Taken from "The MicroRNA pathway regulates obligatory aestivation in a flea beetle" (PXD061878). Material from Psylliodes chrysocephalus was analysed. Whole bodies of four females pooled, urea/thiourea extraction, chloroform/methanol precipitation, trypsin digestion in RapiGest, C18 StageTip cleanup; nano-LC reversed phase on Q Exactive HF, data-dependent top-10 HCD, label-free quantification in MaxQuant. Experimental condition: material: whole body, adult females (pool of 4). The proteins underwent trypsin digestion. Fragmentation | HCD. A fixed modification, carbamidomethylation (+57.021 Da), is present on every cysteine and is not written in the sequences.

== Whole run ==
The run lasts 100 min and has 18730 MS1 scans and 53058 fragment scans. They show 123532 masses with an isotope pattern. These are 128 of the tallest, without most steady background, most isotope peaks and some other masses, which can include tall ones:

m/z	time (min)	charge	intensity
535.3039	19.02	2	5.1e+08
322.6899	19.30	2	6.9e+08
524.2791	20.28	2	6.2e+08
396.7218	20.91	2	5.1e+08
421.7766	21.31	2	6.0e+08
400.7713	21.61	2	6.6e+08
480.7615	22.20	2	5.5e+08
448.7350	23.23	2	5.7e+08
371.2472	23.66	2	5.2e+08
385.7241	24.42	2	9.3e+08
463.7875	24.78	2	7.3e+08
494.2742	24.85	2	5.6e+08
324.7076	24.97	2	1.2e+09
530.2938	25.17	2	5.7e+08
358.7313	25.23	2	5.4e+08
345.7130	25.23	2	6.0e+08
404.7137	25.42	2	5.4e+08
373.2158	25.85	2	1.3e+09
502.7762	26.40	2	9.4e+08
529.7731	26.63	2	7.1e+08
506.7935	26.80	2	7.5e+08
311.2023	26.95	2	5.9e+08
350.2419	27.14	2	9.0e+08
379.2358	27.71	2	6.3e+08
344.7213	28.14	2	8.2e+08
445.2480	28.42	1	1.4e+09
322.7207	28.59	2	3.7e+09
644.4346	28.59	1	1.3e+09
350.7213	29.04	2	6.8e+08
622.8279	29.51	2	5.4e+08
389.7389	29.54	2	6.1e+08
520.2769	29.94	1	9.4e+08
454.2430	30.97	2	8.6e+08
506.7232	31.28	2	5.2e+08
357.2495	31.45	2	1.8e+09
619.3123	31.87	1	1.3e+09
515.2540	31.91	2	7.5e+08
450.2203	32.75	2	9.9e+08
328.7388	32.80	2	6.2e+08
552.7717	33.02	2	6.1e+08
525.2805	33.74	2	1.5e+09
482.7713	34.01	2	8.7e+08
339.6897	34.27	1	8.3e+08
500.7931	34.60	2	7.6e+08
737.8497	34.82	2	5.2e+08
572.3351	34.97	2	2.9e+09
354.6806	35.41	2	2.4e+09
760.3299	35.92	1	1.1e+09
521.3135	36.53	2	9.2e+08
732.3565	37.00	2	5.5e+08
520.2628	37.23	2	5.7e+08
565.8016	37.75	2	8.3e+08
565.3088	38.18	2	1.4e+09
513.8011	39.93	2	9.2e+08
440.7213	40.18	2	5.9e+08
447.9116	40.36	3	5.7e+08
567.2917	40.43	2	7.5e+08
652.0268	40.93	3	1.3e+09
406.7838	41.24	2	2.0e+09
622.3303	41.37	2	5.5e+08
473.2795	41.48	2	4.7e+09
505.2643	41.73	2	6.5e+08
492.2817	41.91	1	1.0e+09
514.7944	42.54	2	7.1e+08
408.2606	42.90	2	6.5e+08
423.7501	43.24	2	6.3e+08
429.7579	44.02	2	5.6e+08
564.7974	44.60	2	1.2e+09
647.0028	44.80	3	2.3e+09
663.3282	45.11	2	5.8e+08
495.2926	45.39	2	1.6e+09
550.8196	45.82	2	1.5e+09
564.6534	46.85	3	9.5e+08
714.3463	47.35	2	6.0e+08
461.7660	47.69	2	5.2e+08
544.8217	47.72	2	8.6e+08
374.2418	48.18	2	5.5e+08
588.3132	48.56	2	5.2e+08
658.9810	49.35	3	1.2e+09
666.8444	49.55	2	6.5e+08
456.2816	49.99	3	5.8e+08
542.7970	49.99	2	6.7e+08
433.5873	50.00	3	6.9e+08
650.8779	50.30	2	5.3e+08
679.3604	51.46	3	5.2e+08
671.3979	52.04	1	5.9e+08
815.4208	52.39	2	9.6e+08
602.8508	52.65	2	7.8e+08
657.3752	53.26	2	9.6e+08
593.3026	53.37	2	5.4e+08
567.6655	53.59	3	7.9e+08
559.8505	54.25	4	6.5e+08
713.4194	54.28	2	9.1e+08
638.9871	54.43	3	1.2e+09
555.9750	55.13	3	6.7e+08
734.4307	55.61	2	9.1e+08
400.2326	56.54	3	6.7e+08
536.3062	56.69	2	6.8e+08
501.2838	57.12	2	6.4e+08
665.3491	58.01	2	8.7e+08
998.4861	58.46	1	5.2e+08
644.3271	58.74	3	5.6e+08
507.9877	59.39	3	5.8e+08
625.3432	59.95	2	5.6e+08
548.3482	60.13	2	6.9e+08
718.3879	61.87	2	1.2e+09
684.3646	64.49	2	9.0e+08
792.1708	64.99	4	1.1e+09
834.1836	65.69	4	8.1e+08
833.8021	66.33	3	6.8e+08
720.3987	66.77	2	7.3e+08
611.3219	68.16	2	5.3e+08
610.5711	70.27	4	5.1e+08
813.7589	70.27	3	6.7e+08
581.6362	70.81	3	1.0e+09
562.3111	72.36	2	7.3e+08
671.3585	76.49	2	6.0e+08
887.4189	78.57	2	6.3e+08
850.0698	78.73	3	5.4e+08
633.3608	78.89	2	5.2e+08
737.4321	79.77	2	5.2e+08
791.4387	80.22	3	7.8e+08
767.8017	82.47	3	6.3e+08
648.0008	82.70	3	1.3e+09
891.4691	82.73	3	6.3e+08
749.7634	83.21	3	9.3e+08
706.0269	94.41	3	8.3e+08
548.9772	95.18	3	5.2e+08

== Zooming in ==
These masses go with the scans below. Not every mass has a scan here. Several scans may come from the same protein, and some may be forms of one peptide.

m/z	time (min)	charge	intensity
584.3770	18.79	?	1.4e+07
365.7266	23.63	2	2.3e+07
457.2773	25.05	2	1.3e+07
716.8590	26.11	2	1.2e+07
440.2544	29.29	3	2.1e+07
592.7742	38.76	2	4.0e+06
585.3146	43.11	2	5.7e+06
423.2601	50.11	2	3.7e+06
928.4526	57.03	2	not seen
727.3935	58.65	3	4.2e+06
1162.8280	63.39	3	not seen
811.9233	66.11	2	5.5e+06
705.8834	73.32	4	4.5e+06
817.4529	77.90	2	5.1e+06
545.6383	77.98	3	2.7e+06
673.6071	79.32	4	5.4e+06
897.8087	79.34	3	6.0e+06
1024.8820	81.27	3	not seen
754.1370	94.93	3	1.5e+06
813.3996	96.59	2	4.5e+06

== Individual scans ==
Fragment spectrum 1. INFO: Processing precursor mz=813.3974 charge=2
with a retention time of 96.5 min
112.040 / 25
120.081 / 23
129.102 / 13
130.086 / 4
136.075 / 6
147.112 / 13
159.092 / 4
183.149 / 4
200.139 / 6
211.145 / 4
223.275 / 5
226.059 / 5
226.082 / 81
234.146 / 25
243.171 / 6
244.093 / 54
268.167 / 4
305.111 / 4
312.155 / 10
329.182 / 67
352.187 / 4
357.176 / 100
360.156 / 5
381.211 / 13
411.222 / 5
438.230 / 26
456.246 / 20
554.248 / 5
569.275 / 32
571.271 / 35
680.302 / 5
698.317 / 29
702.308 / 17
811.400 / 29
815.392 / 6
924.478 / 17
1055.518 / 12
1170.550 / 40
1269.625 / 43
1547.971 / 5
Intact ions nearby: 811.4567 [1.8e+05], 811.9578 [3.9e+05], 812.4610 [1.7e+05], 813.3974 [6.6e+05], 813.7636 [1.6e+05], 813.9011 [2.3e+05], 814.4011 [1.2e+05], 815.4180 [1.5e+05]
Fragment annotation:
| m/z | ion |
|---|---|
| 147.112 | y1 |
| 234.146 | y2 |
| 381.211 | y3 |
| 438.230 | y4 |
| 569.275 | y5 |
| 698.317 | y6 |
| 811.400 | y7 |
| 924.478 | y8 |
| 1055.518 | y9 |
| 1170.550 | y10 |
| 1269.625 | y11 |
| 244.093 | b2 |
| 357.176 | b3 |
| 456.246 | b4 |
| 571.271 | b5 |
| 702.308 | b6 |
| 815.392 | b7 |
| 129.102 | y1-18 |
| 130.086 | y1-17 |
| 680.302 | y6-18 |
| 226.082 | b2-18 |
| 554.248 | b5-17 |
| 329.182 | a3 |
| 360.156 | internal-DML |
| 120.081 | F immonium |
Possible sequences: {"(+42.01)-SNIVDMLIEMGFSK": "99%"}
Source protein: UBX domain-containing protein 1 (PSYICH_LOCUS1578, A0A9P0CKE5)

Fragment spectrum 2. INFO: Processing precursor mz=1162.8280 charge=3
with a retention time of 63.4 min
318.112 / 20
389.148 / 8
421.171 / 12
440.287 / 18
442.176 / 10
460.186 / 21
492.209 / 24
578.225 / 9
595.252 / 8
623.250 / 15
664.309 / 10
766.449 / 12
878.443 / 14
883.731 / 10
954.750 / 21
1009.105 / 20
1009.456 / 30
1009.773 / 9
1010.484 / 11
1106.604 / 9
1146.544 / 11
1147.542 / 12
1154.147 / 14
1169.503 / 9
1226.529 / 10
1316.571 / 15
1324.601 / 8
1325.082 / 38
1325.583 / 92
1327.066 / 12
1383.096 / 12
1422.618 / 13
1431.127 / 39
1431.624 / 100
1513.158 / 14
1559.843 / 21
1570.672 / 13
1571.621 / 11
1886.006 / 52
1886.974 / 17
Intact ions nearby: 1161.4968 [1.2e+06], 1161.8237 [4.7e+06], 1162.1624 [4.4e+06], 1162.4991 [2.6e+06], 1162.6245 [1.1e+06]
Fragment annotation: none made
Possible sequences: no peptide assigned

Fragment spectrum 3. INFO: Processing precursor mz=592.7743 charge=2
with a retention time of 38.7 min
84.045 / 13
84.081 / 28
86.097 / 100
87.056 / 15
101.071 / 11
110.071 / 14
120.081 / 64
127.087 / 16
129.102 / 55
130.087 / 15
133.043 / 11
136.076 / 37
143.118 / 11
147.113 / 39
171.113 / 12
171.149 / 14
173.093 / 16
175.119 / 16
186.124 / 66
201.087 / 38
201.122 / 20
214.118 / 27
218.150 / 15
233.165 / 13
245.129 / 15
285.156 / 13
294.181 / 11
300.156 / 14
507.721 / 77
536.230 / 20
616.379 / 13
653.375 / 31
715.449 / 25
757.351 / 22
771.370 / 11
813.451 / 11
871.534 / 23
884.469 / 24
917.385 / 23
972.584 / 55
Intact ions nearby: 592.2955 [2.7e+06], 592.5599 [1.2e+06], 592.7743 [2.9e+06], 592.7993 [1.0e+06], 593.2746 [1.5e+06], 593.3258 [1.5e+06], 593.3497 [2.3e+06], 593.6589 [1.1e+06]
Fragment annotation:
| m/z | ion |
|---|---|
| 147.113 | y1 |
| 294.181 | y2 |
| 757.351 | y6 |
| 917.385 | y7 |
| 507.721 | y8^2+ |
| 536.230 | y9^2+ |
| 171.113 | b2 |
| 129.102 | y1-18 |
| 130.087 | y1-17 |
| 143.118 | a2 |
| 84.081 | K-17 immonium |
| 86.097 | L/I immonium |
| 87.056 | N immonium |
| 120.081 | F immonium |
| 133.043 | C(cam) immonium |
Possible sequences: {"LGPCSDNFFK": "99%"}
Source protein: Uncharacterized protein (PSYICH_LOCUS6410, A0A9P0CNY4)
Probable second peptide in the scan: NVTGVVVAIGTR (2+), giving y1 175.119, b2 214.118, y6 616.379, y7 715.449, y9 871.534, y10 972.584

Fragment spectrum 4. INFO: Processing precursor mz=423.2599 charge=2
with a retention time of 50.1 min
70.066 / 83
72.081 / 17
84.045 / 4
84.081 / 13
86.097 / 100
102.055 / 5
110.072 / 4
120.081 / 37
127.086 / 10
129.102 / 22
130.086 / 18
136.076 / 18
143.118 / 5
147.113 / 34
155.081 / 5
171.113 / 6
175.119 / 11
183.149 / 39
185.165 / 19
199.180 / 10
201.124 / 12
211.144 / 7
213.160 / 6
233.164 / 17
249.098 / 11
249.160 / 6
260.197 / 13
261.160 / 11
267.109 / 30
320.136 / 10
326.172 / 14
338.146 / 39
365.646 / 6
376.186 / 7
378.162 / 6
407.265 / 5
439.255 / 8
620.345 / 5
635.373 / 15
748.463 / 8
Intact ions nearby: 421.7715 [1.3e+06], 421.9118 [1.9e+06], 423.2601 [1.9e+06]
Fragment annotation:
| m/z | ion |
|---|---|
| 147.113 | y1 |
| 260.197 | y2 |
| 407.265 | y3 |
| 635.373 | y5 |
| 748.463 | y6 |
| 211.144 | b2 |
| 326.172 | b3 |
| 439.255 | b4 |
| 129.102 | y1-18 |
| 130.086 | y1-17 |
| 183.149 | a2 |
| 233.164 | internal-IF-28 |
| 261.160 | internal-IF |
| 376.186 | internal-DIF |
| 70.066 | P immonium |
| 84.081 | K-17 immonium |
| 86.097 | L/I immonium |
| 120.081 | F immonium |
Possible sequences: {"PLDIFLK": "95%"}
Source protein: Acetyl-coenzyme A transporter 1 (PSYICH_LOCUS9192, A0A9P0CXT5)

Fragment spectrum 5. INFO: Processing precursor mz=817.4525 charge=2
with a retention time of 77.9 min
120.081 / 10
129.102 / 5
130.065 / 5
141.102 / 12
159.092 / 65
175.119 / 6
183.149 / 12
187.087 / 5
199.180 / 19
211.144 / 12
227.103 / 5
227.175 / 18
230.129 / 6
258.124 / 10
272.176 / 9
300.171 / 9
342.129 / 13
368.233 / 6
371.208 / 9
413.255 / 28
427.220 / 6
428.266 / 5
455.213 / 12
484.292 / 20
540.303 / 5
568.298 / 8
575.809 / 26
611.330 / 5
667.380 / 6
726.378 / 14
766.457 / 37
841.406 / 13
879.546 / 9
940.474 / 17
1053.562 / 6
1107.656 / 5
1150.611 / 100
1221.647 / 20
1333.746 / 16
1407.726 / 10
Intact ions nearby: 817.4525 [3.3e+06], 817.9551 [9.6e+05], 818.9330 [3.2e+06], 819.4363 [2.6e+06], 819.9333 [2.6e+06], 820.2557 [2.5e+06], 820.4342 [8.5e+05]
Fragment annotation:
| m/z | ion |
|---|---|
| 175.119 | y1 |
| 726.378 | y6 |
| 841.406 | y7 |
| 940.474 | y8 |
| 1053.562 | y9 |
| 1150.611 | y10 |
| 575.809 | y10^2+ |
| 1221.647 | y11 |
| 611.330 | y11^2+ |
| 1407.726 | y12 |
| 227.175 | b2 |
| 413.255 | b3 |
| 484.292 | b4 |
| 199.180 | a2 |
| 183.149 | internal-PI-28 |
| 211.144 | internal-PI |
| 230.129 | internal-WA-28 |
| 258.124 | internal-WA |
| 272.176 | internal-LW-28 |
| 300.171 | internal-LW |
| 371.208 | internal-LWA |
| 159.092 | W immonium |
Possible sequences: {"LLWAPIVDSIYSTR": "99%"}
Source protein: Acetyl-coenzyme A transporter 1 (PSYICH_LOCUS9192, A0A9P0CXT5)

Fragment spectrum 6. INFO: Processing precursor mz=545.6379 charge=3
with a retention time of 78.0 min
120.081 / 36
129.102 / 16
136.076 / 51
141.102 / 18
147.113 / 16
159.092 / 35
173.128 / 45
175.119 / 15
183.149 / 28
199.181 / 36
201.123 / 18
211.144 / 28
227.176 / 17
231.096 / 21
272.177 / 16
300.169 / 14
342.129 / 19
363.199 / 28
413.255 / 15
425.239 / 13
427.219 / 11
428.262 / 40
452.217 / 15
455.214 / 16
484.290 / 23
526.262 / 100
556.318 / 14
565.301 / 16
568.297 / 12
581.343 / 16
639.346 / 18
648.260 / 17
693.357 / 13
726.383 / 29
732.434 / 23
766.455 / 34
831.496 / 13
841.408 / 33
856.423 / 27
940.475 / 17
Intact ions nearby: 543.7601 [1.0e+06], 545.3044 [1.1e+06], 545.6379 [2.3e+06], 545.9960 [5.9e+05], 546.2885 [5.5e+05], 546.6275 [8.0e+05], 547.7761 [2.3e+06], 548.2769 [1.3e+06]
Fragment annotation:
| m/z | ion |
|---|---|
| 175.119 | y1 |
| 363.199 | y3 |
| 526.262 | y4 |
| 639.346 | y5 |
| 726.383 | y6 |
| 841.408 | y7 |
| 940.475 | y8 |
| 227.176 | b2 |
| 413.255 | b3 |
| 484.290 | b4 |
| 581.343 | b5 |
| 199.181 | a2 |
| 173.128 | internal-SI-28 |
| 183.149 | internal-PI-28 |
| 201.123 | internal-SI |
| 211.144 | internal-PI |
| 272.177 | internal-LW-28 |
| 300.169 | internal-LW |
| 425.239 | internal-PIVD |
| 136.076 | Y immonium |
| 159.092 | W immonium |
Possible sequences: {"LLWAPIVDSIYSTR selected as M+1": "99%"}
Source protein: Acetyl-coenzyme A transporter 1 (PSYICH_LOCUS9192, A0A9P0CXT5)

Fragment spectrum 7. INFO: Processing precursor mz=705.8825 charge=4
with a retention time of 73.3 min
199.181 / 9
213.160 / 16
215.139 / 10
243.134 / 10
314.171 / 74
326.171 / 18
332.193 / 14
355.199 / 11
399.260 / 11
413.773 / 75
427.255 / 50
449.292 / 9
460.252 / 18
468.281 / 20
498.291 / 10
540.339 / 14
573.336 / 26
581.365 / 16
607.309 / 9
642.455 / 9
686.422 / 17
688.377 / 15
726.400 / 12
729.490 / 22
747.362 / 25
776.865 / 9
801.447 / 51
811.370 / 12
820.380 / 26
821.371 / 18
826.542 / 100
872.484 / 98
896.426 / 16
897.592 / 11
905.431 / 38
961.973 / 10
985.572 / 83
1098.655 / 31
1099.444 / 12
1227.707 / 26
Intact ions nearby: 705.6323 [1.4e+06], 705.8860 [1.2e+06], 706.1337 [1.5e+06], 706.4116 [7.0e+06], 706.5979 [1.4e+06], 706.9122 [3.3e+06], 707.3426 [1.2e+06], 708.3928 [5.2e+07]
Fragment annotation:
| m/z | ion |
|---|---|
| 642.455 | y6 |
| 729.490 | y7 |
| 826.542 | y8 |
| 413.773 | y8^2+ |
| 449.292 | y9^2+ |
| 821.371 | b7 |
| 776.865 | b13^2+ |
| 820.380 | b14^2+ |
| 905.431 | b16^2+ |
| 961.973 | b17^2+ |
| 811.370 | b14-18^2+ |
| 896.426 | b16-18^2+ |
| 326.171 | internal-PLD |
| 355.199 | internal-PSAV |
| 468.281 | internal-PSAVL |
| 581.365 | internal-PSAVLI |
Possible sequences: {"KIFDSDDYDKPLDSLGLAPSAVLIVK selected as M+1": "90%"}
Source protein: UBX domain-containing protein 1 (PSYICH_LOCUS1578, A0A9P0CKE5)

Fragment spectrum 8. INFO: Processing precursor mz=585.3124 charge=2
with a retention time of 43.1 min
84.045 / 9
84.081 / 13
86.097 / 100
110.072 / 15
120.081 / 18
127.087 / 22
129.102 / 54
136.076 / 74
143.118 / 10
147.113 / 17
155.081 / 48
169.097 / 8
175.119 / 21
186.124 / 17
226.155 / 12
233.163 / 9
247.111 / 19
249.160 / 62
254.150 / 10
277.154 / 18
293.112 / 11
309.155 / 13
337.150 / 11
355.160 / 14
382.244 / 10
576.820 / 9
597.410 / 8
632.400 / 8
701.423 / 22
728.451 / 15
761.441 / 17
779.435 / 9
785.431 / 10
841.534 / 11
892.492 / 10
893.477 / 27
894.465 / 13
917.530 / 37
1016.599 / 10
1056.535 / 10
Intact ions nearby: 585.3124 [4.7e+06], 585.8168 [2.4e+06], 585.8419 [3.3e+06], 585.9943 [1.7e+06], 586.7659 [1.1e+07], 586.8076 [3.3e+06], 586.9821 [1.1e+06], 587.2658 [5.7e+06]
Fragment annotation:
| m/z | ion |
|---|---|
| 147.113 | y1 |
| 779.435 | y7 |
| 893.477 | y8 |
| 1056.535 | y9 |
| 277.154 | b2 |
| 129.102 | y1-18 |
| 249.160 | a2 |
| 84.081 | K-17 immonium |
| 86.097 | L/I immonium |
| 120.081 | F immonium |
| 136.076 | Y immonium |
Possible sequences: {"IYNSFDVALK": "90%"}
Source protein: Translation initiation factor eIF2B subunit beta (PSYICH_LOCUS14618, A0A9P0GI17)

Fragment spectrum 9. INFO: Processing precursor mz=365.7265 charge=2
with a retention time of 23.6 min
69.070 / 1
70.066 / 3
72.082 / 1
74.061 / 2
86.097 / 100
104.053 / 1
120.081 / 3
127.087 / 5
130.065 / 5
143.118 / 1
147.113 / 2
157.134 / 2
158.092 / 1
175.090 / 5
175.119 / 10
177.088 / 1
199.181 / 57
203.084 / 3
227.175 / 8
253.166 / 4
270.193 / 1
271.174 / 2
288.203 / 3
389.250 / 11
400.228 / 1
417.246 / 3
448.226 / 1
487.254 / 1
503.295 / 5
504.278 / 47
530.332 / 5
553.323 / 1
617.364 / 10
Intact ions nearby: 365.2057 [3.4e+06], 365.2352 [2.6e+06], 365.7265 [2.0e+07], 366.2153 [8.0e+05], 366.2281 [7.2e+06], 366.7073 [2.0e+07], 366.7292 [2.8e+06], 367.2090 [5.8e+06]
Fragment annotation:
| m/z | ion |
|---|---|
| 147.113 | y1 |
| 417.246 | y4 |
| 504.278 | y5 |
| 617.364 | y6 |
| 227.175 | b2 |
| 487.254 | y5-17 |
| 199.181 | a2 |
| 72.082 | V immonium |
| 86.097 | L/I immonium |
Possible sequences: {"LISVNGK": "50%"}
Source protein: PDZ domain-containing protein (PSYICH_LOCUS11182, A0A9P0D3F5), if the peptide is right

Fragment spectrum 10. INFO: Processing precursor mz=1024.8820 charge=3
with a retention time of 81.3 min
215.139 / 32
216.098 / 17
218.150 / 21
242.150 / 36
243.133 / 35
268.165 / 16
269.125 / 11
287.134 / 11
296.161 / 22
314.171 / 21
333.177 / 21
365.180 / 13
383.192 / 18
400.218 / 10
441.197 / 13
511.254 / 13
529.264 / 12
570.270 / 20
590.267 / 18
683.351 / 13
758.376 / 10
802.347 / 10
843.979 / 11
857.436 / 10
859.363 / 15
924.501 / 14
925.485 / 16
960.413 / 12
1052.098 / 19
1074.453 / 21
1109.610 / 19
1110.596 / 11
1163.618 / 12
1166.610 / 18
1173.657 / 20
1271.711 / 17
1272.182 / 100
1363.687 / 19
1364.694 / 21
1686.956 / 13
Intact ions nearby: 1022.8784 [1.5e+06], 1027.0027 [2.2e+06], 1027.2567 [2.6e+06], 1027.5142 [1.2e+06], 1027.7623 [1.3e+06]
Fragment annotation: none made
Possible sequences: unidentified

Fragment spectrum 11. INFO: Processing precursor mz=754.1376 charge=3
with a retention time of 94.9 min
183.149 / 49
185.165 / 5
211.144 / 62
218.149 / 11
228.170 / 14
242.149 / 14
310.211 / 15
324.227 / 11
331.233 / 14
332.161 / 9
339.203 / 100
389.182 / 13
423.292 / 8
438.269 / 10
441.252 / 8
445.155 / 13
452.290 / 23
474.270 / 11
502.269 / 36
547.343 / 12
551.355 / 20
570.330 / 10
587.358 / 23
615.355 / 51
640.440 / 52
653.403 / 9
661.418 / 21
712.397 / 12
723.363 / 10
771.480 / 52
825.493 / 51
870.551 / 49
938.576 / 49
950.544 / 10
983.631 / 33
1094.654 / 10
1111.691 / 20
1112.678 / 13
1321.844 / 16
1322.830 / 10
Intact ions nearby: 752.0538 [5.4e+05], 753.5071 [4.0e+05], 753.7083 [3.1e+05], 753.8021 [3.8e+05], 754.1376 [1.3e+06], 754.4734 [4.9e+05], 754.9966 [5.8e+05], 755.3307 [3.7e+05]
Fragment annotation:
| m/z | ion |
|---|---|
| 218.149 | y2 |
| 331.233 | y3 |
| 640.440 | y6 |
| 771.480 | y7 |
| 870.551 | y8 |
| 983.631 | y9 |
| 1111.691 | y10 |
| 1321.844 | y12 |
| 661.418 | y12^2+ |
| 502.269 | b5 |
| 615.355 | b6 |
| 712.397 | b7 |
| 825.493 | b8 |
| 938.576 | b9 |
| 1094.654 | y10-17 |
| 438.269 | b5-64 |
| 551.355 | b6-64 |
| 587.358 | a6 |
| 183.149 | internal-IP-28 |
| 211.144 | internal-IP |
| 242.149 | internal-LQ |
| 310.211 | internal-PLV |
| 324.227 | internal-IPL |
| 339.203 | internal-PLQ |
| 389.182 | internal-GLM(+15.99)A |
| 441.252 | internal-LVMP |
| 452.290 | internal-IPLQ |
Possible sequences: {"LGLM(+15.99)AIPLIPLQLVMPLVIAK selected as M+1": "99%"}
Source protein: Acetyl-coenzyme A transporter 1 (PSYICH_LOCUS9192, A0A9P0CXT5)

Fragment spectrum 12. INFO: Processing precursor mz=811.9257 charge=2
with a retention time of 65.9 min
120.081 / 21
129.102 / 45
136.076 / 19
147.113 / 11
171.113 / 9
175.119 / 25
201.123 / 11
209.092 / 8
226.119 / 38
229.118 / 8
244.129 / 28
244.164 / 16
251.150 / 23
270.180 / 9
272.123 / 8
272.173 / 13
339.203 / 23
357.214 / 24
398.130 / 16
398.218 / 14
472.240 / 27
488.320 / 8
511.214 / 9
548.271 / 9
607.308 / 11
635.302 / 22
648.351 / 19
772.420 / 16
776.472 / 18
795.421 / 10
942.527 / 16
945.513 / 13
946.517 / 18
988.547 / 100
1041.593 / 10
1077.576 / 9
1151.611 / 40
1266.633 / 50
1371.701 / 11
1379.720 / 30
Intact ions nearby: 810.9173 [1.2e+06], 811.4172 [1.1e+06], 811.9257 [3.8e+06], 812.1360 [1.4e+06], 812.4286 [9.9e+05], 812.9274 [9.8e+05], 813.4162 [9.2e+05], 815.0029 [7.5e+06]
Fragment annotation:
| m/z | ion |
|---|---|
| 175.119 | y1 |
| 776.472 | y6 |
| 988.547 | y8 |
| 1151.611 | y9 |
| 1266.633 | y10 |
| 1379.720 | y11 |
| 244.129 | b2 |
| 357.214 | b3 |
| 472.240 | b4 |
| 635.302 | b5 |
| 226.119 | b2-18 |
| 339.203 | b3-18 |
| 607.308 | a5 |
| 201.123 | internal-LD-28 |
| 229.118 | internal-LD |
| 120.081 | F immonium |
| 136.076 | Y immonium |
Possible sequences: {"DKLDYPDIEFLVR": "75%"}

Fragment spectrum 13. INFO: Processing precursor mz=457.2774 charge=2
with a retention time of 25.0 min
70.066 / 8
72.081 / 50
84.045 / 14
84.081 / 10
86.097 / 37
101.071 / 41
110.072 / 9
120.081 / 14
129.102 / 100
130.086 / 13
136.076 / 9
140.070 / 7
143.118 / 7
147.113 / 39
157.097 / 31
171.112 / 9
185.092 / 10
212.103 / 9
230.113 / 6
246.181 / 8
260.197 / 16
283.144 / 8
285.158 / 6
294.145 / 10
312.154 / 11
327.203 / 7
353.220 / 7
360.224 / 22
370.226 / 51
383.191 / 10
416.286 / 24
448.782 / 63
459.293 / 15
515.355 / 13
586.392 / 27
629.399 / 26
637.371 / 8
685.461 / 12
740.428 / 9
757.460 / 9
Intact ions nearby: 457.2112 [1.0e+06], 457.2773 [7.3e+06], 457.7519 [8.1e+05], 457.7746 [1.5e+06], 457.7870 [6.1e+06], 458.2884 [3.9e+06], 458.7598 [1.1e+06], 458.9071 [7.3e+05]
Fragment annotation:
| m/z | ion |
|---|---|
| 147.113 | y1 |
| 246.181 | y2 |
| 360.224 | y3 |
| 459.293 | y4 |
| 629.399 | y6 |
| 757.460 | y7 |
| 157.097 | b2 |
| 285.158 | b3 |
| 130.086 | y1-17 |
| 740.428 | y7-17 |
| 129.102 | a2 |
| 143.118 | internal-GL-28 |
| 171.112 | internal-GL |
| 327.203 | internal-LVN |
| 72.081 | V immonium |
| 84.045 | Q-17 immonium |
| 84.081 | K-17 immonium |
| 86.097 | L/I immonium |
| 101.071 | Q immonium |
Possible sequences: {"GVQGLVNVK": "99%"}
Source protein: Uncharacterized protein (PSYICH_LOCUS5873, A0A9P0GCH4)

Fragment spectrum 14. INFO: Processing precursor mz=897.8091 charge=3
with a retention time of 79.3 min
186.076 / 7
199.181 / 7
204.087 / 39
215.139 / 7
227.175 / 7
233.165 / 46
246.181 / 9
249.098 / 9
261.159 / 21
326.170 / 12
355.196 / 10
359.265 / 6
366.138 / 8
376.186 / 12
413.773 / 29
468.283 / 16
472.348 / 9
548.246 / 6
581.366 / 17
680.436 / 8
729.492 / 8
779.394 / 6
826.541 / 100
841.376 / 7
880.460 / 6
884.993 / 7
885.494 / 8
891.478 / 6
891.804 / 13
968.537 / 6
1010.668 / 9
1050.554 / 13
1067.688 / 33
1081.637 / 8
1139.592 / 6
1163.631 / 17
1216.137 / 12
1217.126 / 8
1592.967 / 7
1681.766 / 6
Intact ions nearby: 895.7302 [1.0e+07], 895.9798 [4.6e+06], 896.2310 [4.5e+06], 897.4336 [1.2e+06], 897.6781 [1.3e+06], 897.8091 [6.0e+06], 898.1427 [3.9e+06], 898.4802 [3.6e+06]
Fragment annotation:
| m/z | ion |
|---|---|
| 246.181 | y2 |
| 359.265 | y3 |
| 472.348 | y4 |
| 729.492 | y7 |
| 826.541 | y8 |
| 413.773 | y8^2+ |
| 1010.668 | y10 |
| 1067.688 | y11 |
| 1592.967 | y16 |
| 1216.137 | y23^2+ |
| 261.159 | b2 |
| 376.186 | b3 |
| 1681.766 | b15 |
| 841.376 | b15^2+ |
| 233.165 | a2 |
| 891.804 | precursor-18^3+ |
| 199.181 | internal-LI-28 |
| 227.175 | internal-LI |
| 326.170 | internal-PLD |
| 355.196 | internal-PSAV |
| 468.283 | internal-PSAVL |
| 581.366 | internal-PSAVLI |
Possible sequences: {"IFDSDDYDKPLDSLGLAPSAVLIVK": "90%"}
Source protein: UBX domain-containing protein 1 (PSYICH_LOCUS1578, A0A9P0CKE5)

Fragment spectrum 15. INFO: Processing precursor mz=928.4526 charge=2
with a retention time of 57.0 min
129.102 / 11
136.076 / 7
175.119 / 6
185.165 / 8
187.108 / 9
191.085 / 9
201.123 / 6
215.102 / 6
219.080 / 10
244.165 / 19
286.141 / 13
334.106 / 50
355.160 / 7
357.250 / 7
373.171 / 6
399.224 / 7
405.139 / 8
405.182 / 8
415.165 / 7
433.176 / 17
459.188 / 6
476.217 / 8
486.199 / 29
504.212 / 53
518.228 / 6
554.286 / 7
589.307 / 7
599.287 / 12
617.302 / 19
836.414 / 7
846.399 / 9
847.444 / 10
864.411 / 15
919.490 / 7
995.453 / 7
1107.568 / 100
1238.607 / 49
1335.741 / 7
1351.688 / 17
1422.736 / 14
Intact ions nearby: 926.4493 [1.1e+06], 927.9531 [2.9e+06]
Fragment annotation: none made
Possible sequences: none found

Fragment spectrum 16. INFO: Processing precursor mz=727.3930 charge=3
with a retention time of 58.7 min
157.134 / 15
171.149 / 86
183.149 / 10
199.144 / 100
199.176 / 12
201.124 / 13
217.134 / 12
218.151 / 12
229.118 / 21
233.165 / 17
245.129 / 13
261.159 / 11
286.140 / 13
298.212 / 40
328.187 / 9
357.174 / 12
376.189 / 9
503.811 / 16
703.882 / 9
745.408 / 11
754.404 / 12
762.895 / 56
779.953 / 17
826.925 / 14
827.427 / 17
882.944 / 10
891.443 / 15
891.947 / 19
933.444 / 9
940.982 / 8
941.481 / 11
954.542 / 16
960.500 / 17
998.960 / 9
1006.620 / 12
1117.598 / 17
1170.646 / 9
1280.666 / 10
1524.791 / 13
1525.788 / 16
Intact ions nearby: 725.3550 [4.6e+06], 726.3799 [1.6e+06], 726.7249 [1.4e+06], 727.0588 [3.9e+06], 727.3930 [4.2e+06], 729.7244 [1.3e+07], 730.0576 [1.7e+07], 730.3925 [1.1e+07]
Fragment annotation:
| m/z | ion |
|---|---|
| 218.151 | y2 |
| 954.542 | y10 |
| 1117.598 | y11 |
| 1280.666 | y12 |
| 1524.791 | y14 |
| 762.895 | y14^2+ |
| 826.925 | y16^2+ |
| 891.443 | y17^2+ |
| 940.982 | y18^2+ |
| 199.144 | b2 |
| 298.212 | b3 |
| 201.124 | y2-17 |
| 171.149 | a2 |
| 217.134 | internal-PF-28 |
| 229.118 | internal-VE |
| 245.129 | internal-PF |
| 286.140 | internal-VEG |
| 328.187 | internal-VVE |
| 357.174 | internal-VEGA |
| 827.427 | y16^2+ iso1 |
| 891.947 | y17^2+ iso1 |
| 941.481 | y18^2+ iso1 |
| 1525.788 | y14 iso1 |
Possible sequences: {"VVVVEGAPFYYGHSLAASLAK selected as M+2": "90%"}
Source protein: Translation initiation factor eIF2B subunit beta (PSYICH_LOCUS14618, A0A9P0GI17)

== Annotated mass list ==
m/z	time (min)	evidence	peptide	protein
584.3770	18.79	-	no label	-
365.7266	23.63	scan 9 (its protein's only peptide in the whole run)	LISVNGK (only a guess)	PDZ domain-containing protein (A0A9P0D3F5), if the peptide is right (rests on one peptide)
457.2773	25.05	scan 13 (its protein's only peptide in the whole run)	GVQGLVNVK	Uncharacterized protein (A0A9P0GCH4) (rests on one peptide)
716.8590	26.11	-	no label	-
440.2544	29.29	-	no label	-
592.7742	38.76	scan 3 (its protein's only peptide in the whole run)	LGPCSDNFFK	Uncharacterized protein (A0A9P0CNY4) (rests on one peptide)
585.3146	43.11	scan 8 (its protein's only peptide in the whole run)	IYNSFDVALK	Translation initiation factor eIF2B subunit beta (A0A9P0GI17) (rests on one peptide)
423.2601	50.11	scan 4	PLDIFLK	Acetyl-coenzyme A transporter 1 (A0A9P0CXT5)
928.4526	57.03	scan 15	no label	-
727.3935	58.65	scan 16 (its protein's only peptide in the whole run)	VVVVEGAPFYYGHSLAASLAK selected as M+2	Translation initiation factor eIF2B subunit beta (A0A9P0GI17) (rests on one peptide)
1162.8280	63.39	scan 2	no label	-
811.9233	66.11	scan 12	DKLDYPDIEFLVR (uncertain)	-
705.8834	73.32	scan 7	KIFDSDDYDKPLDSLGLAPSAVLIVK selected as M+1	UBX domain-containing protein 1 (A0A9P0CKE5)
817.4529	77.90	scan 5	LLWAPIVDSIYSTR	Acetyl-coenzyme A transporter 1 (A0A9P0CXT5)
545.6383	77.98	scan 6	LLWAPIVDSIYSTR selected as M+1	Acetyl-coenzyme A transporter 1 (A0A9P0CXT5)
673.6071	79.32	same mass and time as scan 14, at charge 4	IFDSDDYDKPLDSLGLAPSAVLIVK	UBX domain-containing protein 1 (A0A9P0CKE5)
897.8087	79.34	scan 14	IFDSDDYDKPLDSLGLAPSAVLIVK	UBX domain-containing protein 1 (A0A9P0CKE5)
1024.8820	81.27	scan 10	no label	-
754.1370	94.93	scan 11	LGLM(+15.99)AIPLIPLQLVMPLVIAK selected as M+1	Acetyl-coenzyme A transporter 1 (A0A9P0CXT5)
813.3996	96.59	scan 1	(+42.01)-SNIVDMLIEMGFSK	UBX domain-containing protein 1 (A0A9P0CKE5)

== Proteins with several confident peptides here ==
- Scans 1, 7 and 14: 3 peptides of UBX domain-containing protein 1 (PSYICH_LOCUS1578, A0A9P0CKE5). These scans cover residues 2-15 and 304-329 of its 331 residues.
- Scans 4, 5, 6 and 11: 3 peptides of Acetyl-coenzyme A transporter 1 (PSYICH_LOCUS9192, A0A9P0CXT5). These scans cover residues 90-103, 313-333 and 340-346 of its 527 residues.
- Scans 8 and 16: 2 peptides of Translation initiation factor eIF2B subunit beta (PSYICH_LOCUS14618, A0A9P0GI17). These scans cover residues 22-31 and 181-201 of its 345 residues.